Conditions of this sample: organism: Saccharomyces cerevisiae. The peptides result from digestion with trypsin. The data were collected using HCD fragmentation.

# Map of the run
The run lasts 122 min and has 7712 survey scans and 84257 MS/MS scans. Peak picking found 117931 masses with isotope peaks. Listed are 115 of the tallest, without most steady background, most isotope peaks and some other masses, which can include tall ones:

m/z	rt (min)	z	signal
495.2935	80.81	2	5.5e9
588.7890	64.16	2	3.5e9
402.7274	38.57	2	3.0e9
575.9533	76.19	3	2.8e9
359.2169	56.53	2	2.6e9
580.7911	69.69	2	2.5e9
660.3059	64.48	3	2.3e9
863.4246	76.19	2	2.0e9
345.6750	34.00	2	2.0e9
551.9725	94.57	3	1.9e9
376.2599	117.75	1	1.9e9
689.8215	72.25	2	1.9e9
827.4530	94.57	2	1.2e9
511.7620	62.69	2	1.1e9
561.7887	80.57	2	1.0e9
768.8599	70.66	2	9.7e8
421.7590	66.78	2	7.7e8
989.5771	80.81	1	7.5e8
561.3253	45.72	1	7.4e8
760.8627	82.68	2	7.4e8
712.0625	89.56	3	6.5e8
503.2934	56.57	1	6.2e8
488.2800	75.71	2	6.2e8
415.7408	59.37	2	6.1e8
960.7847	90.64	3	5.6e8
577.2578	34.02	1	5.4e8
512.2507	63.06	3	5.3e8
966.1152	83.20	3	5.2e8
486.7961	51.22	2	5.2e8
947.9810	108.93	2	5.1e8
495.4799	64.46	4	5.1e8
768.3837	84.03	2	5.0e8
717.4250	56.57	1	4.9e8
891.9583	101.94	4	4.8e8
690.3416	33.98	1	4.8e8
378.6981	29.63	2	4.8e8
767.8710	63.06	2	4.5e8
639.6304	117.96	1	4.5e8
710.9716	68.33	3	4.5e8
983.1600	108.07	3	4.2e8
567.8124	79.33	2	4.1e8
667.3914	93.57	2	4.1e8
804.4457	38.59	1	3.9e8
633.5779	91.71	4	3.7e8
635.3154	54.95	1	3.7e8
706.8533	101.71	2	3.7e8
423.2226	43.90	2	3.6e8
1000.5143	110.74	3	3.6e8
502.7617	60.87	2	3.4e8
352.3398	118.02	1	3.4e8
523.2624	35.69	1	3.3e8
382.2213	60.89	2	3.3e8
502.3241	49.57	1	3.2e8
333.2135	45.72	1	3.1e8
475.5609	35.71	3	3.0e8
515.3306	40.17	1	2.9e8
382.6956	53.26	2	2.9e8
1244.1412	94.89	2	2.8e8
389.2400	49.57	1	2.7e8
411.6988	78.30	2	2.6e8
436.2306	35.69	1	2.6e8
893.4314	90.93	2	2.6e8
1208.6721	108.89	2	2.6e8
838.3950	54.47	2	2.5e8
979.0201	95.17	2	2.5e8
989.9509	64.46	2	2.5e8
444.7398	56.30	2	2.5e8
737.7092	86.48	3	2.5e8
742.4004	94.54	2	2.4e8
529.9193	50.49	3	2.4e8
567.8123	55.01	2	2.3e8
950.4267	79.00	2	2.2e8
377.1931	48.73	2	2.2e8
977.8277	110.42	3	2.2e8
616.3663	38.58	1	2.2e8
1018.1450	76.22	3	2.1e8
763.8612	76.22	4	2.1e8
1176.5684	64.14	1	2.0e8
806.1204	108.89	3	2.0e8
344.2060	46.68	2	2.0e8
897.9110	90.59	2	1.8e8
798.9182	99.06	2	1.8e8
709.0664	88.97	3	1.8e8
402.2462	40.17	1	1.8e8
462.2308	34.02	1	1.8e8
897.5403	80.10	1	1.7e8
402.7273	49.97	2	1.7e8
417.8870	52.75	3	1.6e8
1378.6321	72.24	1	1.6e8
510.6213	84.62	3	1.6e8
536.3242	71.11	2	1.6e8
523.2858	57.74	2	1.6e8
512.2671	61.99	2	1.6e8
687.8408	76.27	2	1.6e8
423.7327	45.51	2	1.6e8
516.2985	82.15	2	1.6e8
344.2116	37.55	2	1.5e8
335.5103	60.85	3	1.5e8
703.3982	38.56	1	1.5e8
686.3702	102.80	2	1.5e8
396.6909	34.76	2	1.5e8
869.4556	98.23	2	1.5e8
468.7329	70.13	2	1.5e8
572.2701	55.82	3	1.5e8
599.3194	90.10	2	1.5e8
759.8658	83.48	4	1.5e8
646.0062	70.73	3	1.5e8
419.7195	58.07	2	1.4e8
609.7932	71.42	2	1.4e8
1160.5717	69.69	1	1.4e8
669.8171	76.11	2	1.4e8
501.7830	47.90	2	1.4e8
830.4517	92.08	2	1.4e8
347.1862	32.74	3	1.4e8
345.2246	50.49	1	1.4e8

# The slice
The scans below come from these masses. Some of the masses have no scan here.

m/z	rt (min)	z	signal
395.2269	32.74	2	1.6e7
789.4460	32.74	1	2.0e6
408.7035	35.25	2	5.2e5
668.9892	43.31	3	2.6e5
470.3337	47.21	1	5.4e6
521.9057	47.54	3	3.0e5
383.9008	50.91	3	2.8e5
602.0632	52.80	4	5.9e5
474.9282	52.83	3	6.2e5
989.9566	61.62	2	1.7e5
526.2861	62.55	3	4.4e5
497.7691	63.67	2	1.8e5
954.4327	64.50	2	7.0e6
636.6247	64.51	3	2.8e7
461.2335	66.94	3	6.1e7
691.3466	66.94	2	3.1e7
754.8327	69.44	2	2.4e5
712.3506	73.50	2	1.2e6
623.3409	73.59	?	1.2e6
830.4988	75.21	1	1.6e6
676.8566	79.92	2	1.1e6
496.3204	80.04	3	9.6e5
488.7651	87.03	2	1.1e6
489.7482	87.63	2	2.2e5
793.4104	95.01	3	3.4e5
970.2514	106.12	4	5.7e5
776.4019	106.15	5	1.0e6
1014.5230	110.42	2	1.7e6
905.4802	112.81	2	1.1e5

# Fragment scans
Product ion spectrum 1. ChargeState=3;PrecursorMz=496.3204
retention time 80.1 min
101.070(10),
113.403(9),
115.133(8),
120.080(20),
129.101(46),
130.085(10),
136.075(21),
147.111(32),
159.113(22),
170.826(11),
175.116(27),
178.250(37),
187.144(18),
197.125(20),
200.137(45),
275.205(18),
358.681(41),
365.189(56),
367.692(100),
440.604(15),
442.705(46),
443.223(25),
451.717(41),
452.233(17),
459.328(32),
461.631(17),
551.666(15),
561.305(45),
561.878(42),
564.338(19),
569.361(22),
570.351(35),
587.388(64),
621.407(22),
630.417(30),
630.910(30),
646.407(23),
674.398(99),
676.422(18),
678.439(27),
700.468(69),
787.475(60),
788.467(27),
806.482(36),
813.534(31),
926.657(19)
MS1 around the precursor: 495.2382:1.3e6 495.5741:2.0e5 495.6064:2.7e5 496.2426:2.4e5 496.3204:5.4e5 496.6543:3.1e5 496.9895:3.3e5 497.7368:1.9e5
Matches:
1. NIHPVIIIQALKK: 0.99
Peak labels:
674.398 b6
700.468 y6
587.388 y5
787.475 b7
365.189 b3
129.101 y1-H2O
561.305 b5
200.137 a2
561.878 y10++
570.351 y5-NH3
147.111 y1
459.328 y4
630.417 y11++
678.439 y12-NH3++
197.125 int(PV)
926.657 y8
275.205 y2
130.085 y1-NH3
101.070 imm(Q)

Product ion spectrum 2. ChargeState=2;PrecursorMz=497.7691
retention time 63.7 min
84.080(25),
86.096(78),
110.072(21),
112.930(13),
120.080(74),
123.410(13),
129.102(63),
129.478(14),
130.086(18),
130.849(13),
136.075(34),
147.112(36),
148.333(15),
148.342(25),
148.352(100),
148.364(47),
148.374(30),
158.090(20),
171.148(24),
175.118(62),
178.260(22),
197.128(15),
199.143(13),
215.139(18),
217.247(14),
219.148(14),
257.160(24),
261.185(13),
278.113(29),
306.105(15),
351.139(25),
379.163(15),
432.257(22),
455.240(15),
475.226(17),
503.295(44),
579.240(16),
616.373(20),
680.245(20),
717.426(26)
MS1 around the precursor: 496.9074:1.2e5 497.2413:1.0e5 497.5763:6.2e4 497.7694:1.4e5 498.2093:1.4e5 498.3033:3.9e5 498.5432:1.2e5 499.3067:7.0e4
Matches:
1. YNTILTNR: 0.35
2. YNTLAAVSR: 0.25
3. something else: 0.40
More than one peptide fits the precursor and some of the fragments.
Peak labels under the best match:
86.096 imm(L/I)
175.118 y1
503.295 y4
136.075 imm(Y)
278.113 b2
717.426 y6
616.373 y5
158.090 y1-NH3
475.226 b4-NH3
379.163 b3

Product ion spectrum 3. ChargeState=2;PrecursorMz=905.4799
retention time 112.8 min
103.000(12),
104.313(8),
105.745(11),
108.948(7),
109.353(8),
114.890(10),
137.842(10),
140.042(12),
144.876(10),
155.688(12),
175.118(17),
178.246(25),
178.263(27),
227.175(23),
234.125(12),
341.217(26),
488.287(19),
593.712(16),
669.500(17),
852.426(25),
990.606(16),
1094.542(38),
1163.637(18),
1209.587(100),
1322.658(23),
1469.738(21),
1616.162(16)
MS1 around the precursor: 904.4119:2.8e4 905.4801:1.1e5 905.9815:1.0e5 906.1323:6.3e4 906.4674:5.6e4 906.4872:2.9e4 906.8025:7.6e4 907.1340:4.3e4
Matches:
1. LLNFIDELTNWYIR: 0.99
Peak labels:
1209.587 y9
341.217 b3
852.426 y6
227.175 b2
1469.738 y11
488.287 b4
175.118 y1

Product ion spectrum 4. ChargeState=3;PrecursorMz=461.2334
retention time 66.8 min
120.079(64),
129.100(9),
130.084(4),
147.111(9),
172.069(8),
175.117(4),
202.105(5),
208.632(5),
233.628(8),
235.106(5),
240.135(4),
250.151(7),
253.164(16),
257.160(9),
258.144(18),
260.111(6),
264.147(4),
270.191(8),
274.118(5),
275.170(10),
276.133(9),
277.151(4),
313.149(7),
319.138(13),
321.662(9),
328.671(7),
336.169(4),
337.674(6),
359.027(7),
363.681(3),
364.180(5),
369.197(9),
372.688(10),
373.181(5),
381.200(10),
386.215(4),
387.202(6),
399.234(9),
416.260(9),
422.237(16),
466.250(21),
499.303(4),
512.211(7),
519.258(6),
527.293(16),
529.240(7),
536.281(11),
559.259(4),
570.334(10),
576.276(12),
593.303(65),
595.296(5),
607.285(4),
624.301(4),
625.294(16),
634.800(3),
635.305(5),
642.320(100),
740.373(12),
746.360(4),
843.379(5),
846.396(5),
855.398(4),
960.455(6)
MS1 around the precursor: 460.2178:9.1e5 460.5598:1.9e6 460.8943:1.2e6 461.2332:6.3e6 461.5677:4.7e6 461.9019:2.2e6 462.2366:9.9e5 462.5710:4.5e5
Matches:
1. IREQDFGNFQK: 0.99
Peak labels:
642.320 b5
593.303 y5
120.079 imm(F)
258.144 y2-NH3
527.293 b4
625.294 b5-NH3
422.237 y3
253.164 b2-NH3
319.138 int(FGN)
740.373 y6
576.276 y5-NH3
536.281 y4
275.170 y2
129.100 y1-H2O
321.662 b5++
147.111 y1
276.133 int(FQ)
399.234 b3
257.160 y2-H2O
270.191 b2
172.069 int(GN)
313.149 b5-NH3++
519.258 y4-NH3
960.455 b8
846.396 b7
635.305 y10++ isotope
624.301 b5-H2O
130.084 y1-NH3
264.147 b4++
855.398 y7
634.800 y10++

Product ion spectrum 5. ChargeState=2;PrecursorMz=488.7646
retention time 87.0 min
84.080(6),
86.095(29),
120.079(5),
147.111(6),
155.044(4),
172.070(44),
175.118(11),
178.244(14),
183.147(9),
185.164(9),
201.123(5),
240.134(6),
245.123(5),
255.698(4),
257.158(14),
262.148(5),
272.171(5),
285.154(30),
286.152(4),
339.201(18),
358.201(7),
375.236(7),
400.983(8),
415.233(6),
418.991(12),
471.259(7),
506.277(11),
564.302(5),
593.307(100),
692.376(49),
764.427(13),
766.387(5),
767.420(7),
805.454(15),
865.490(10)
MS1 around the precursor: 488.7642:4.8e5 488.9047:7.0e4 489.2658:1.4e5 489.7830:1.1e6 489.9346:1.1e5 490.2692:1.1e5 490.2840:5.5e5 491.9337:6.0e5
Matches:
1. GNLVSMLSR: 0.99
Peak labels:
593.307 y5
692.376 y6
172.070 b2
285.154 b3
86.095 imm(L/I)
805.454 y7
257.158 a3
506.277 y4
175.118 y1
375.236 y3
471.259 b5
201.123 int(LS)
262.148 y2
245.123 y2-NH3
155.044 b2-NH3

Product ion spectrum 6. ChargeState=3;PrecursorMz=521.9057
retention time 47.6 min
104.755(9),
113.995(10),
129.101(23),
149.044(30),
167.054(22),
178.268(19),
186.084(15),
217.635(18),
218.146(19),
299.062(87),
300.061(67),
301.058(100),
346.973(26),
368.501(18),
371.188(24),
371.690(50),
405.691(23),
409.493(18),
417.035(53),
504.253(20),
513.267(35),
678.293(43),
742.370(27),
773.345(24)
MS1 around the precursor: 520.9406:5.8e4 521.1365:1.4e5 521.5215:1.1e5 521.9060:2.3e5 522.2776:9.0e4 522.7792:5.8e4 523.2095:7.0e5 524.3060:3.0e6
Matches:
1. KEEEEQLSEEDAK: 0.90
Peak labels:
678.293 y6
773.345 b6
129.101 y1-H2O
218.146 y2

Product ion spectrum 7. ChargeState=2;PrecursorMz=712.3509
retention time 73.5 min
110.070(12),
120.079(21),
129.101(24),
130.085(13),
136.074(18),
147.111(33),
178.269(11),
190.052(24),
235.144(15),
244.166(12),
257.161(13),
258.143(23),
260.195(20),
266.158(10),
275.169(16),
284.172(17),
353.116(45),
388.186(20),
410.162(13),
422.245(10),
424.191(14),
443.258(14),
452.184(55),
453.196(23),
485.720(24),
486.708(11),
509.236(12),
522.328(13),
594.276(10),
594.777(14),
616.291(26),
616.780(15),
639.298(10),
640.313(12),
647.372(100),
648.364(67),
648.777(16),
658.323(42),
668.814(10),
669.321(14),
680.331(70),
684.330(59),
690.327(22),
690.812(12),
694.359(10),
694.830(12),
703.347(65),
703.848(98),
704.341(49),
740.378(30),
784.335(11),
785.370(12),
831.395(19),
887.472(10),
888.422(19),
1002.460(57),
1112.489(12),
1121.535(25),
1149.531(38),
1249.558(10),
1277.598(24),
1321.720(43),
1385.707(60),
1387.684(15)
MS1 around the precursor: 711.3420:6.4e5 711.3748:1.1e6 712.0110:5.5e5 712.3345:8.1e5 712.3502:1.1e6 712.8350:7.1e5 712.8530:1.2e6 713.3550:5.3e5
Matches:
1. [Acetyl]-IREQDFGNFQK: 0.45
2. something else: 0.55
Peak labels:
703.848 prec-NH3++
703.347 prec-H2O++
684.330 b5
1002.460 b8
1149.531 b9
147.111 y1
740.378 y6
1121.535 a9
129.101 y1-H2O
1277.598 b10
258.143 y2-NH3
120.079 imm(F)
888.422 b7
831.395 b6
275.169 y2
130.085 y1-NH3
257.161 y2-H2O
1112.489 y9
639.298 b10++
422.245 y3

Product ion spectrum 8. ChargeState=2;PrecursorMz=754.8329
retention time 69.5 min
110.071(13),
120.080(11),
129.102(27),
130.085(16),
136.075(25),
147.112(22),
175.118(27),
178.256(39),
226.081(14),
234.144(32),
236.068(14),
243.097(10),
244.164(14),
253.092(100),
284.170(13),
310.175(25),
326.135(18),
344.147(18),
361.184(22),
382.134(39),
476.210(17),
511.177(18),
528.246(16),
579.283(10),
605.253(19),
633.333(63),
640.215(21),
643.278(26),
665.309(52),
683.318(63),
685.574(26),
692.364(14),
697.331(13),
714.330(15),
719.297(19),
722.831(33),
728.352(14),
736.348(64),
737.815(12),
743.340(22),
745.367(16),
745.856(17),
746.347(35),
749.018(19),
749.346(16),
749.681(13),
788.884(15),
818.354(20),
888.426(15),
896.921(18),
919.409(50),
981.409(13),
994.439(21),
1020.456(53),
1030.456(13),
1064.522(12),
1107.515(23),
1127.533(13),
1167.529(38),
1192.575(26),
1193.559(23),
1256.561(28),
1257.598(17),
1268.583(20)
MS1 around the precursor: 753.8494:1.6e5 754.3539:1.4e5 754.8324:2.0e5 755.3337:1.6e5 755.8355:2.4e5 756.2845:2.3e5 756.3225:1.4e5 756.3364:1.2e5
Matches:
1. DHEEELIDAM[Oxidation]YK: 0.99
Peak labels:
253.092 b2
382.134 b3
722.831 prec-CH4SO++
1256.561 y10
129.102 y1-H2O
1192.575 y10-CH4SO
643.278 y5
310.175 y2
136.075 imm(Y)
147.112 y1
640.215 b5
511.177 b4
130.085 y1-NH3
528.246 y4
1127.533 y9
981.409 b8
110.071 imm(H)

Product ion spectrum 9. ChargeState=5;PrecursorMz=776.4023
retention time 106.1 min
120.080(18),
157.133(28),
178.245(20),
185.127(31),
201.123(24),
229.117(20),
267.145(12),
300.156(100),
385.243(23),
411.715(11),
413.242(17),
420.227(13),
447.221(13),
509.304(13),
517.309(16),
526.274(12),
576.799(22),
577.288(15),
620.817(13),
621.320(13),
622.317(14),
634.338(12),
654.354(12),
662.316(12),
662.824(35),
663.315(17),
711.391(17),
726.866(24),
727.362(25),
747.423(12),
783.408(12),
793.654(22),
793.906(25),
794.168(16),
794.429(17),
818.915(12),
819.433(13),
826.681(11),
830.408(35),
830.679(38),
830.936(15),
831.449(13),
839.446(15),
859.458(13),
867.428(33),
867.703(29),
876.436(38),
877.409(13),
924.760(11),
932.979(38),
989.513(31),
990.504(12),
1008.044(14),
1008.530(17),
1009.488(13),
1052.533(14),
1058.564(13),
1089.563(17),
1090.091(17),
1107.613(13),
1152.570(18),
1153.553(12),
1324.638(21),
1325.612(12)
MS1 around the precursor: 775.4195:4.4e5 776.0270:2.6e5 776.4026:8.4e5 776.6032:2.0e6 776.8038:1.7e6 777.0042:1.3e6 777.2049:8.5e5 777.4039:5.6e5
Matches:
1. IADLFFSQNHIQQGTSLLLDALKGDTPDQGHLQTR: 0.90
Peak labels:
300.156 b3
932.979 y17++
876.436 y16++
662.824 y12++
867.428 y16-H2O++
989.513 y18++
185.127 b2
157.133 a2
727.362 y13++ isotope
201.123 int(SL)
726.866 y13++
385.243 a4
576.799 y10++
1324.638 y12
229.117 int(DL)
120.080 imm(F)
1152.570 y10
413.242 b4
711.391 y6
1089.563 y20++
517.309 y4
839.446 y7
622.317 y17+++
420.227 y7++
447.221 int(ADLF)
818.915 y15++
526.274 y9++
783.408 y14++
411.715 y7-NH3++

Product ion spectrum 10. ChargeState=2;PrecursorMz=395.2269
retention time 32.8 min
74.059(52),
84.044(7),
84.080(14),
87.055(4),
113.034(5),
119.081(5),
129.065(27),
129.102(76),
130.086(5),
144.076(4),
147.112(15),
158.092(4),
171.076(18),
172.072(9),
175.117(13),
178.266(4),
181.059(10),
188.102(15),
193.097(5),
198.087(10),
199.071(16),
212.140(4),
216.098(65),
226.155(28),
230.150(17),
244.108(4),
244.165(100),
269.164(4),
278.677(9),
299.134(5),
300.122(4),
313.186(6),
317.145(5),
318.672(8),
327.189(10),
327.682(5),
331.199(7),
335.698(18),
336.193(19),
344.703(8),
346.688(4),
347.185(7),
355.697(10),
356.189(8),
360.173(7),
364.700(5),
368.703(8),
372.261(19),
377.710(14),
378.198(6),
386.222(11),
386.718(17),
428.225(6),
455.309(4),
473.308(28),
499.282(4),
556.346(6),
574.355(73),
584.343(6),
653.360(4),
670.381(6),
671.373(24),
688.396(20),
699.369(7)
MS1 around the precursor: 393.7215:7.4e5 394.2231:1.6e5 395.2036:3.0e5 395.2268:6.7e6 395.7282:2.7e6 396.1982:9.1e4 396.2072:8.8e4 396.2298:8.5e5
Matches:
1. TNTTKPK: 0.99
Peak labels:
244.165 y2
129.102 y1-H2O
574.355 y5
216.098 b2
74.059 a1
226.155 y2-H2O
473.308 y4
671.373 y6-NH3
688.396 y6
372.261 y3
336.193 y6-NH3++
335.698 y6-H2O++
230.150 int(TK)
199.071 b2-NH3
147.112 y1
188.102 a2
84.080 imm(K-NH3)
386.222 prec-H2O++
198.087 b2-H2O
278.677 y5-H2O++
344.703 y6++
331.199 int(TTK)
670.381 y6-H2O
313.186 int(TTK-H2O)
556.346 y5-H2O
130.086 y1-NH3
317.145 b3
299.134 b3-H2O
87.055 imm(N)
212.140 int(TK-H2O)
300.122 b3-NH3

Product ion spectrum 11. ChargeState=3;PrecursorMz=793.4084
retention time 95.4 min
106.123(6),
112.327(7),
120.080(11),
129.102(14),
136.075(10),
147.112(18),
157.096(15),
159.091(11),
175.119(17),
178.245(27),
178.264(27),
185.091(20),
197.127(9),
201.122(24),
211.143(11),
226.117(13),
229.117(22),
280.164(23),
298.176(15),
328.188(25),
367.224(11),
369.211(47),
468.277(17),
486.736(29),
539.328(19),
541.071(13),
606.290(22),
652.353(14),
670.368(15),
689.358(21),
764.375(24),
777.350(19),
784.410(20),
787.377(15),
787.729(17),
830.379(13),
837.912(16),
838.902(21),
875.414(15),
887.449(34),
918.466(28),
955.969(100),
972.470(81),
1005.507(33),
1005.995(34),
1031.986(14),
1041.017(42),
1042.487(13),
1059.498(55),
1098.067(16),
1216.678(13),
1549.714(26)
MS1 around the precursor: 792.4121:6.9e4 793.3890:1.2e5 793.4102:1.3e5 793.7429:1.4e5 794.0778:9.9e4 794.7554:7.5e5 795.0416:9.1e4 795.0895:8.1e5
Matches:
1. SPLAVHVVNVLGGREEDGWSEK: 0.90
Peak labels:
955.969 y17++
369.211 b4
1041.017 y19++
887.449 y16++
1005.507 y18++
280.164 b3-H2O
606.290 y5
185.091 b2
147.112 y1
468.277 b5
787.729 prec-NH3+++
837.912 y15++
157.096 a2
298.176 b3
129.102 y1-H2O
159.091 imm(W)

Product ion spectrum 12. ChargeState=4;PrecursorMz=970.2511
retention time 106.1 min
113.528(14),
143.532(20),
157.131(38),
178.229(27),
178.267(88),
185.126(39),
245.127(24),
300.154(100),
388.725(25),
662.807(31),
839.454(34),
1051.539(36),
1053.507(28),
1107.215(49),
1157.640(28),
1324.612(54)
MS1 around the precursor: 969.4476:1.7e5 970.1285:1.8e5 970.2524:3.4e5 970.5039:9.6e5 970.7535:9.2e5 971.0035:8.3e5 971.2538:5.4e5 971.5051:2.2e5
Same neutral mass as scan 9, at another charge and at about the same time. Recurring here: that scan's b2, b3, y7 and y12.
Matches:
1. IADLFFSQNHIQQGTSLLLDALKGDTPDQGHLQTR: 0.60
2. something else: 0.40
Peak labels:
300.154 b3
1324.612 y12
185.126 b2
157.131 a2
1051.539 y9
839.454 y7
662.807 y12++

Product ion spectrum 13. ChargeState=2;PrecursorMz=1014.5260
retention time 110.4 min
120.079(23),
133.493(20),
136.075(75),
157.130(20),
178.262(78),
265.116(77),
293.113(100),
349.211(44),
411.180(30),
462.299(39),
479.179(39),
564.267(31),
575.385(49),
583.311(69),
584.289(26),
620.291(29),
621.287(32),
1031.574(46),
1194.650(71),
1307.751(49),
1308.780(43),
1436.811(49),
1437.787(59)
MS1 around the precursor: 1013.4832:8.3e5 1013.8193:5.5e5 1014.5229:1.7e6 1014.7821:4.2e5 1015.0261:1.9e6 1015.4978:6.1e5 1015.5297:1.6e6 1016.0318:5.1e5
Matches:
1. YEEGIELYDEIVLITTK: 0.99
Peak labels:
293.113 b2
265.116 a2
136.075 imm(Y)
1194.650 y10
575.385 y5
1307.751 y11
1436.811 y12
349.211 y3
462.299 y4
479.179 b4

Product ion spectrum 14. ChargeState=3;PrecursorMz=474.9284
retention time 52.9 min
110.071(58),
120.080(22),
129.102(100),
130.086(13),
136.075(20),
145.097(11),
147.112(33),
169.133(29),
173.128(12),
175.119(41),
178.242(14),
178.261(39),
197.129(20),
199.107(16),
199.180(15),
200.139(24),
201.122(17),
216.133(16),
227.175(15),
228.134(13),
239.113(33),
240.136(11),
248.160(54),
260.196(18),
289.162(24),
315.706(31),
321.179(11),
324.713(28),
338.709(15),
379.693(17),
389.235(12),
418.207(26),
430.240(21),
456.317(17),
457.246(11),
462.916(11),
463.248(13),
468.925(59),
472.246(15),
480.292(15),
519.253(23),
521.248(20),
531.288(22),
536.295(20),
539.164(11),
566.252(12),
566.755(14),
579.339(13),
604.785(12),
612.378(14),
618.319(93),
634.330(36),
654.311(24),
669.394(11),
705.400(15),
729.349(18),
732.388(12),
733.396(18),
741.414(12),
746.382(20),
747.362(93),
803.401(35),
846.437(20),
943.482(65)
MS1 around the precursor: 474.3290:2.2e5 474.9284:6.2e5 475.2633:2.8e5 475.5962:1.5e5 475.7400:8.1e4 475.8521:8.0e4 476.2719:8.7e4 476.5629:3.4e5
Matches:
1. HTIKPVESIENR: 0.99
Peak labels:
618.319 y5
747.362 y6
943.482 y8
468.925 prec-H2O+++
110.071 imm(H)
175.119 y1
239.113 b2
418.207 y3
289.162 y2
531.288 y4
536.295 y9++
846.437 y7
729.349 y6-H2O
338.709 b6++
480.292 b4
472.246 y8++

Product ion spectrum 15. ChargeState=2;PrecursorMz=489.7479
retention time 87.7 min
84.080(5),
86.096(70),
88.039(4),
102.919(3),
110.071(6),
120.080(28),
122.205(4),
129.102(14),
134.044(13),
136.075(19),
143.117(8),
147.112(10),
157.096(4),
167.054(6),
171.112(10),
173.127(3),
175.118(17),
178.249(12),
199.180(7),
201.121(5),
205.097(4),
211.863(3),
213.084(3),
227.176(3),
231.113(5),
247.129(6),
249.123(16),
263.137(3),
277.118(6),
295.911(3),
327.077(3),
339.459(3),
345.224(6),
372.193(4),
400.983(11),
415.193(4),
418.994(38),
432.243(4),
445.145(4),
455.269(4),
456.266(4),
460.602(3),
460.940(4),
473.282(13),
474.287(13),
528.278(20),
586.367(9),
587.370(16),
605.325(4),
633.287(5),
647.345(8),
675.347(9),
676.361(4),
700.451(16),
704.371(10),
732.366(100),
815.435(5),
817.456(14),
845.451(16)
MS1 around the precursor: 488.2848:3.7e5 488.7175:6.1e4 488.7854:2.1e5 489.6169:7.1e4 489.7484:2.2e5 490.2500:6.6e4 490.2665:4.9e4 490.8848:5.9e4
Matches:
1. REEIFGLD: 0.95
Peak labels:
732.366 b6
86.096 imm(L/I)
120.080 imm(F)
528.278 b4
845.451 b7
817.456 a7
134.044 y1
171.112 int(GL)
704.371 a6
675.347 b5
143.117 int(GL-CO)
247.129 y2
88.039 imm(D)
415.193 b3
205.097 int(FG)

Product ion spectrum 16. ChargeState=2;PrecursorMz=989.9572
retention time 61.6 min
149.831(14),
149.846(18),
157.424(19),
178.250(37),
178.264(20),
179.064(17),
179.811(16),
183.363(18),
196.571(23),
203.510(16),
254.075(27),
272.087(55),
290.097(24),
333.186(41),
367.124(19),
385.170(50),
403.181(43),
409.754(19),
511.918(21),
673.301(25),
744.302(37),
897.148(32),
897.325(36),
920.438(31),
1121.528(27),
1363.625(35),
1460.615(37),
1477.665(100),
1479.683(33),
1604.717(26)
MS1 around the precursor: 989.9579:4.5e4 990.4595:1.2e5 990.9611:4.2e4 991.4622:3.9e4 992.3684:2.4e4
Matches:
1. DSSLVNGNANSGGGTSIN[Deamidated]GTR: 0.85
2. something else: 0.15
Peak labels:
1477.665 y16
272.087 b3-H2O
385.170 b4-H2O
403.181 b4
333.186 y3
1460.615 y16-NH3
1363.625 y15
920.438 y10
1121.528 y12
673.301 y15-H2O++
290.097 b3

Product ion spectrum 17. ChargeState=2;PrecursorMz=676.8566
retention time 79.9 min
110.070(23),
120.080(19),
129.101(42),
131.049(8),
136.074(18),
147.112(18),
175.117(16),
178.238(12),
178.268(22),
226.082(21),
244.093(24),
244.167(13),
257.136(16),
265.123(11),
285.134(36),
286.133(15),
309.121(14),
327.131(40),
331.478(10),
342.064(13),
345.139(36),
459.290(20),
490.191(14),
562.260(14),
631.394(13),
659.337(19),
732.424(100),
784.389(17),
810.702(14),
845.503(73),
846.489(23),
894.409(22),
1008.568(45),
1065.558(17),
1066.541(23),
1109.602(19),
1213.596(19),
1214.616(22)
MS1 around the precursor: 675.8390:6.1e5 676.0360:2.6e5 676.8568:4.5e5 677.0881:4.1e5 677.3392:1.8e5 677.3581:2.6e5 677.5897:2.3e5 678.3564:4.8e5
Matches:
1. [Acetyl]-SNTYITTAGAALK: 0.90
Peak labels:
732.424 y8
845.503 y9
1008.568 y10
129.101 y1-H2O
327.131 b3-H2O
345.139 b3
244.093 b2
894.409 b8
226.082 b2-H2O
459.290 y5
1109.602 y11
147.112 y1
136.074 imm(Y)
490.191 b4-H2O

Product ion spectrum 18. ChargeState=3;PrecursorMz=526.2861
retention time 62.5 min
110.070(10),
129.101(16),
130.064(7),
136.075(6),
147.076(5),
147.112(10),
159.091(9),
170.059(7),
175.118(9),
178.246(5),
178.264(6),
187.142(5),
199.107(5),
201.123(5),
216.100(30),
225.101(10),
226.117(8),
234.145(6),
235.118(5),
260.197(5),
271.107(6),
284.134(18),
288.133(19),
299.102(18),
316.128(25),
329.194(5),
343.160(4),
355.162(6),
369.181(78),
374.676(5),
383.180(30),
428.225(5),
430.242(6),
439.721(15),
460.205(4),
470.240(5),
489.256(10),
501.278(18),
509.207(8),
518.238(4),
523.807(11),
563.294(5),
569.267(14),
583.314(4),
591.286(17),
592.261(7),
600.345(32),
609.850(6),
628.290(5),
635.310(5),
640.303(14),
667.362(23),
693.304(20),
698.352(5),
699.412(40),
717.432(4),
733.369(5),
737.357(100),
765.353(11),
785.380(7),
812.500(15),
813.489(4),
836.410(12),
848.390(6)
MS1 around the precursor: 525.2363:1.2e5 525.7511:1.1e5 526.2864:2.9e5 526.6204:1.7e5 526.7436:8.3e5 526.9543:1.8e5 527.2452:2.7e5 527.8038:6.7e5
Matches:
1. N[Deamidated]KDTAPHIVVATPGR: 0.98
Peak labels:
737.357 a7
699.412 y7
600.345 y6
383.180 b7++
667.362 y13++
501.278 y5
812.500 y8
439.721 b8++
765.353 b7
523.807 y10++
110.070 imm(H)
489.256 b9++
175.118 y1
226.117 b2-H2O
609.850 y12++
430.242 y4
628.290 b6
329.194 y3
583.314 y6-NH3
460.205 b4

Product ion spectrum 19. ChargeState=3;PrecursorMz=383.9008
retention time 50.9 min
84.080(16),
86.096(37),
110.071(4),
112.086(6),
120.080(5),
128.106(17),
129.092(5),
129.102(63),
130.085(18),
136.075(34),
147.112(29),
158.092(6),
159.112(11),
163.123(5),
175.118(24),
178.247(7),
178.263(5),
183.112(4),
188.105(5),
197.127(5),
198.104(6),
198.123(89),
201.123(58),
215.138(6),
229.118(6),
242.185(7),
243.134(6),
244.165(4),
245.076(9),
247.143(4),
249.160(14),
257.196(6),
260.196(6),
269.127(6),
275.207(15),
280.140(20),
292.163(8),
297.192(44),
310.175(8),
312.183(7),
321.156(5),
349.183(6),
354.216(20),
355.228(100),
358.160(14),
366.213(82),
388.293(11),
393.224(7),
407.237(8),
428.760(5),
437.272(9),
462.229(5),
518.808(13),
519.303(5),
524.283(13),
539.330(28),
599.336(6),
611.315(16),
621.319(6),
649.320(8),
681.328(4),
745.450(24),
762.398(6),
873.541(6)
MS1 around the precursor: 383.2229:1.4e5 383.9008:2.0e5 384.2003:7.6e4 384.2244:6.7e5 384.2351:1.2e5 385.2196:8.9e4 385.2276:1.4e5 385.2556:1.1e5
Matches:
1. LYKDEIIKK: 0.99
Peak labels:
129.102 y1-H2O
86.096 imm(L/I)
136.075 imm(Y)
147.112 y1
745.450 y6
130.085 y1-NH3
84.080 imm(K-NH3)
275.207 y2
249.160 a2
358.160 int(DEI)
518.808 y8++
388.293 y3
437.272 y7++
649.320 b5
873.541 y7
762.398 b6
257.196 y2-H2O
428.760 y7-NH3++

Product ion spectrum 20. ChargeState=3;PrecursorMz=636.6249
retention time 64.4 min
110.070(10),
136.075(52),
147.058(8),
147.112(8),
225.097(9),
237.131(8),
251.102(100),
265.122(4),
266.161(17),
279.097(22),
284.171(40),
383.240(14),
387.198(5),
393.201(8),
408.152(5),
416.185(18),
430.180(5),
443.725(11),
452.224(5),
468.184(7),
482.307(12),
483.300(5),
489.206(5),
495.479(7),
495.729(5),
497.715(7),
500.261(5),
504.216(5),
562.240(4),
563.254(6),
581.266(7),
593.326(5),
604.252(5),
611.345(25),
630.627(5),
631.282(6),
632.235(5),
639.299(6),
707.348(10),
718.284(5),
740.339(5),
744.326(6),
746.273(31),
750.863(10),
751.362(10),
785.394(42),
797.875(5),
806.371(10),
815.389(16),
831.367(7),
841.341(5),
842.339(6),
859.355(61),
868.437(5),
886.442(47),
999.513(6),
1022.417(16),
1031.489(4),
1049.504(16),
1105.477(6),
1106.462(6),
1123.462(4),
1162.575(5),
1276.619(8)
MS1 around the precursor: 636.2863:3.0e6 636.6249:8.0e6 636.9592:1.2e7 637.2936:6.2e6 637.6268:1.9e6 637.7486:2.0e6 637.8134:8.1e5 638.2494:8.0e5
Matches:
1. DYESHNLYTC[+71.0371]EVVHK: 0.90
Peak labels:
251.102 a2
859.355 b7
136.075 imm(Y)
886.442 y7
785.394 y6
284.171 y2
746.273 b6
611.345 y5
279.097 b2
266.161 y2-H2O
1049.504 y8
815.389 y13++
1022.417 b8
383.240 y3
482.307 y4
443.725 y7++
110.070 imm(H)
751.362 y12++ isotope
750.863 y12++
707.348 y11++
806.371 y13-H2O++
225.097 int(SH)
147.112 y1
1276.619 y10
393.201 y6++
468.184 int(ESHN)
1162.575 y9
868.437 y7-H2O
632.235 b5
841.341 b7-H2O
430.180 b7++
452.224 int(SHNL)
1123.462 b9
1031.489 y8-H2O
562.240 b9++

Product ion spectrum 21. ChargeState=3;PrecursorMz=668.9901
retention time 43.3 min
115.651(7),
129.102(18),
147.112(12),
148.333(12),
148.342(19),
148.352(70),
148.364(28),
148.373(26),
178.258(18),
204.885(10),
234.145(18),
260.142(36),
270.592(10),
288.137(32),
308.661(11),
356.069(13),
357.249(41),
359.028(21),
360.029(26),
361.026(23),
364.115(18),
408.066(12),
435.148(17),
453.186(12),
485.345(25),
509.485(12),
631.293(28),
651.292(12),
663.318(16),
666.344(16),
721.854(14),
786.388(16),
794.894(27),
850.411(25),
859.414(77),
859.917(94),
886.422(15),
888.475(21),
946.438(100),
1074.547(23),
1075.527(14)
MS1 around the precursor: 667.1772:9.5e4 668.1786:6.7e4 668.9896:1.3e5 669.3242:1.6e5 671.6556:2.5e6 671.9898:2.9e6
Matches:
1. IC[+71.0371]EQEEKGESSNDKPLK: 0.90
Peak labels:
946.438 y16++
859.917 y15++ isotope
859.414 y15++
357.249 y3
260.142 a2
288.137 b2
631.293 y16+++
794.894 y14++
850.411 y15-H2O++
485.345 y4
1074.547 y10
888.475 y8
129.102 y1-H2O
666.344 y12++
663.318 prec-NH3+++
786.388 y14-NH3++
721.854 y13-H2O++
147.112 y1

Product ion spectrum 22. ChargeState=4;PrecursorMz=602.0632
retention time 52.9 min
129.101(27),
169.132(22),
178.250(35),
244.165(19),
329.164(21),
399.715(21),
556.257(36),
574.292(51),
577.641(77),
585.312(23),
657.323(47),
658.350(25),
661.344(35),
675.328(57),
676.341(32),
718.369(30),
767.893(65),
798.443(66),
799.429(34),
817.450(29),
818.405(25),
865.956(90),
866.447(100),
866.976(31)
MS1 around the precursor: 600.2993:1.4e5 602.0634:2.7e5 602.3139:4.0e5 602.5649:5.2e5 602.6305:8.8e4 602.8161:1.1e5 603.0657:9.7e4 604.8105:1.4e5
Matches:
1. KQDTTTPVVDKHEQPQIESPK: 0.90
Peak labels:
865.956 y15++
577.641 y15+++
798.443 y7
767.893 y13++
675.328 b6
574.292 b5
657.323 b6-H2O
718.369 y12++
129.101 y1-H2O
329.164 b6-H2O++
399.715 y7++
244.165 y2

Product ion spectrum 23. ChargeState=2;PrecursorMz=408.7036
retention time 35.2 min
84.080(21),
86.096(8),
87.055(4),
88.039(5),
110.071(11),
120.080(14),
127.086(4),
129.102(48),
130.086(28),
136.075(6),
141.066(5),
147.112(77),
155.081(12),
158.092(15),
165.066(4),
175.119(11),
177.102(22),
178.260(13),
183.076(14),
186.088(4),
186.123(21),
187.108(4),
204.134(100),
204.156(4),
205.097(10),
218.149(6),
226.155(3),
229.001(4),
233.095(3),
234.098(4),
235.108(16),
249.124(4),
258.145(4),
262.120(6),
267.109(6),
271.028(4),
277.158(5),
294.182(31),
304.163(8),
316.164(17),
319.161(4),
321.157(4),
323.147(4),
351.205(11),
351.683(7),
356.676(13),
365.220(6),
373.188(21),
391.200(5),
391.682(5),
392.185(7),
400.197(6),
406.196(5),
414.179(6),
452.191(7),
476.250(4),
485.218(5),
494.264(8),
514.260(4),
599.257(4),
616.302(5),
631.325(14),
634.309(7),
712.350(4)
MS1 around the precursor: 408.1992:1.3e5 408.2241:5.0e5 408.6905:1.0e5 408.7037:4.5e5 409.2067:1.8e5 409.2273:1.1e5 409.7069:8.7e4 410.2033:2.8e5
Matches:
1. NAHEFAK: 0.99
Peak labels:
147.112 y1
129.102 y1-H2O
130.086 y1-NH3
84.080 imm(K-NH3)
316.164 y5++
158.092 a2
120.080 imm(F)
631.325 y5
110.071 imm(H)
494.264 y4
452.191 b4
351.683 y6++
218.149 y2
365.220 y3
400.197 prec-NH3++
414.179 int(HEF)
485.218 int(AHEF)
476.250 y4-H2O
323.147 b3
87.055 a1
599.257 b5
186.088 b2

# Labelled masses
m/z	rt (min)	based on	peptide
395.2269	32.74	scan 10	TNTTKPK
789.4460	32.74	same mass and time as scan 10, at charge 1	TNTTKPK
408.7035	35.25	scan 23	NAHEFAK
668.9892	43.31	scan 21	IC[+71.0371]EQEEKGESSNDKPLK
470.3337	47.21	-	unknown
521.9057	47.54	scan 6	KEEEEQLSEEDAK
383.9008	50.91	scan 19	LYKDEIIKK
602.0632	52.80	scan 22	KQDTTTPVVDKHEQPQIESPK
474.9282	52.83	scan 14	HTIKPVESIENR
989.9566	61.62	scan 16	DSSLVNGNANSGGGTSIN[Deamidated]GTR
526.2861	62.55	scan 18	N[Deamidated]KDTAPHIVVATPGR
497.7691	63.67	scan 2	YNTILTNR (only a guess)
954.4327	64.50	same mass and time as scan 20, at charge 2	DYESHNLYTC[+71.0371]EVVHK
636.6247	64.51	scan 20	DYESHNLYTC[+71.0371]EVVHK
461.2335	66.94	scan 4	IREQDFGNFQK
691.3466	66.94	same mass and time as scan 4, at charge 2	IREQDFGNFQK
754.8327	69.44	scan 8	DHEEELIDAM[Oxidation]YK
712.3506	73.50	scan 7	[Acetyl]-IREQDFGNFQK (only a guess)
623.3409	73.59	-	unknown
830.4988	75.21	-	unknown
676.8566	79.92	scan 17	[Acetyl]-SNTYITTAGAALK
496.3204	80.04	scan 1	NIHPVIIIQALKK
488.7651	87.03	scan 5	GNLVSMLSR
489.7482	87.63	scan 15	REEIFGLD
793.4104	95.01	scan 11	SPLAVHVVNVLGGREEDGWSEK
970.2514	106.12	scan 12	IADLFFSQNHIQQGTSLLLDALKGDTPDQGHLQTR (uncertain)
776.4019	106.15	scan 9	IADLFFSQNHIQQGTSLLLDALKGDTPDQGHLQTR
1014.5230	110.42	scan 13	YEEGIELYDEIVLITTK
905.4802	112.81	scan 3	LLNFIDELTNWYIR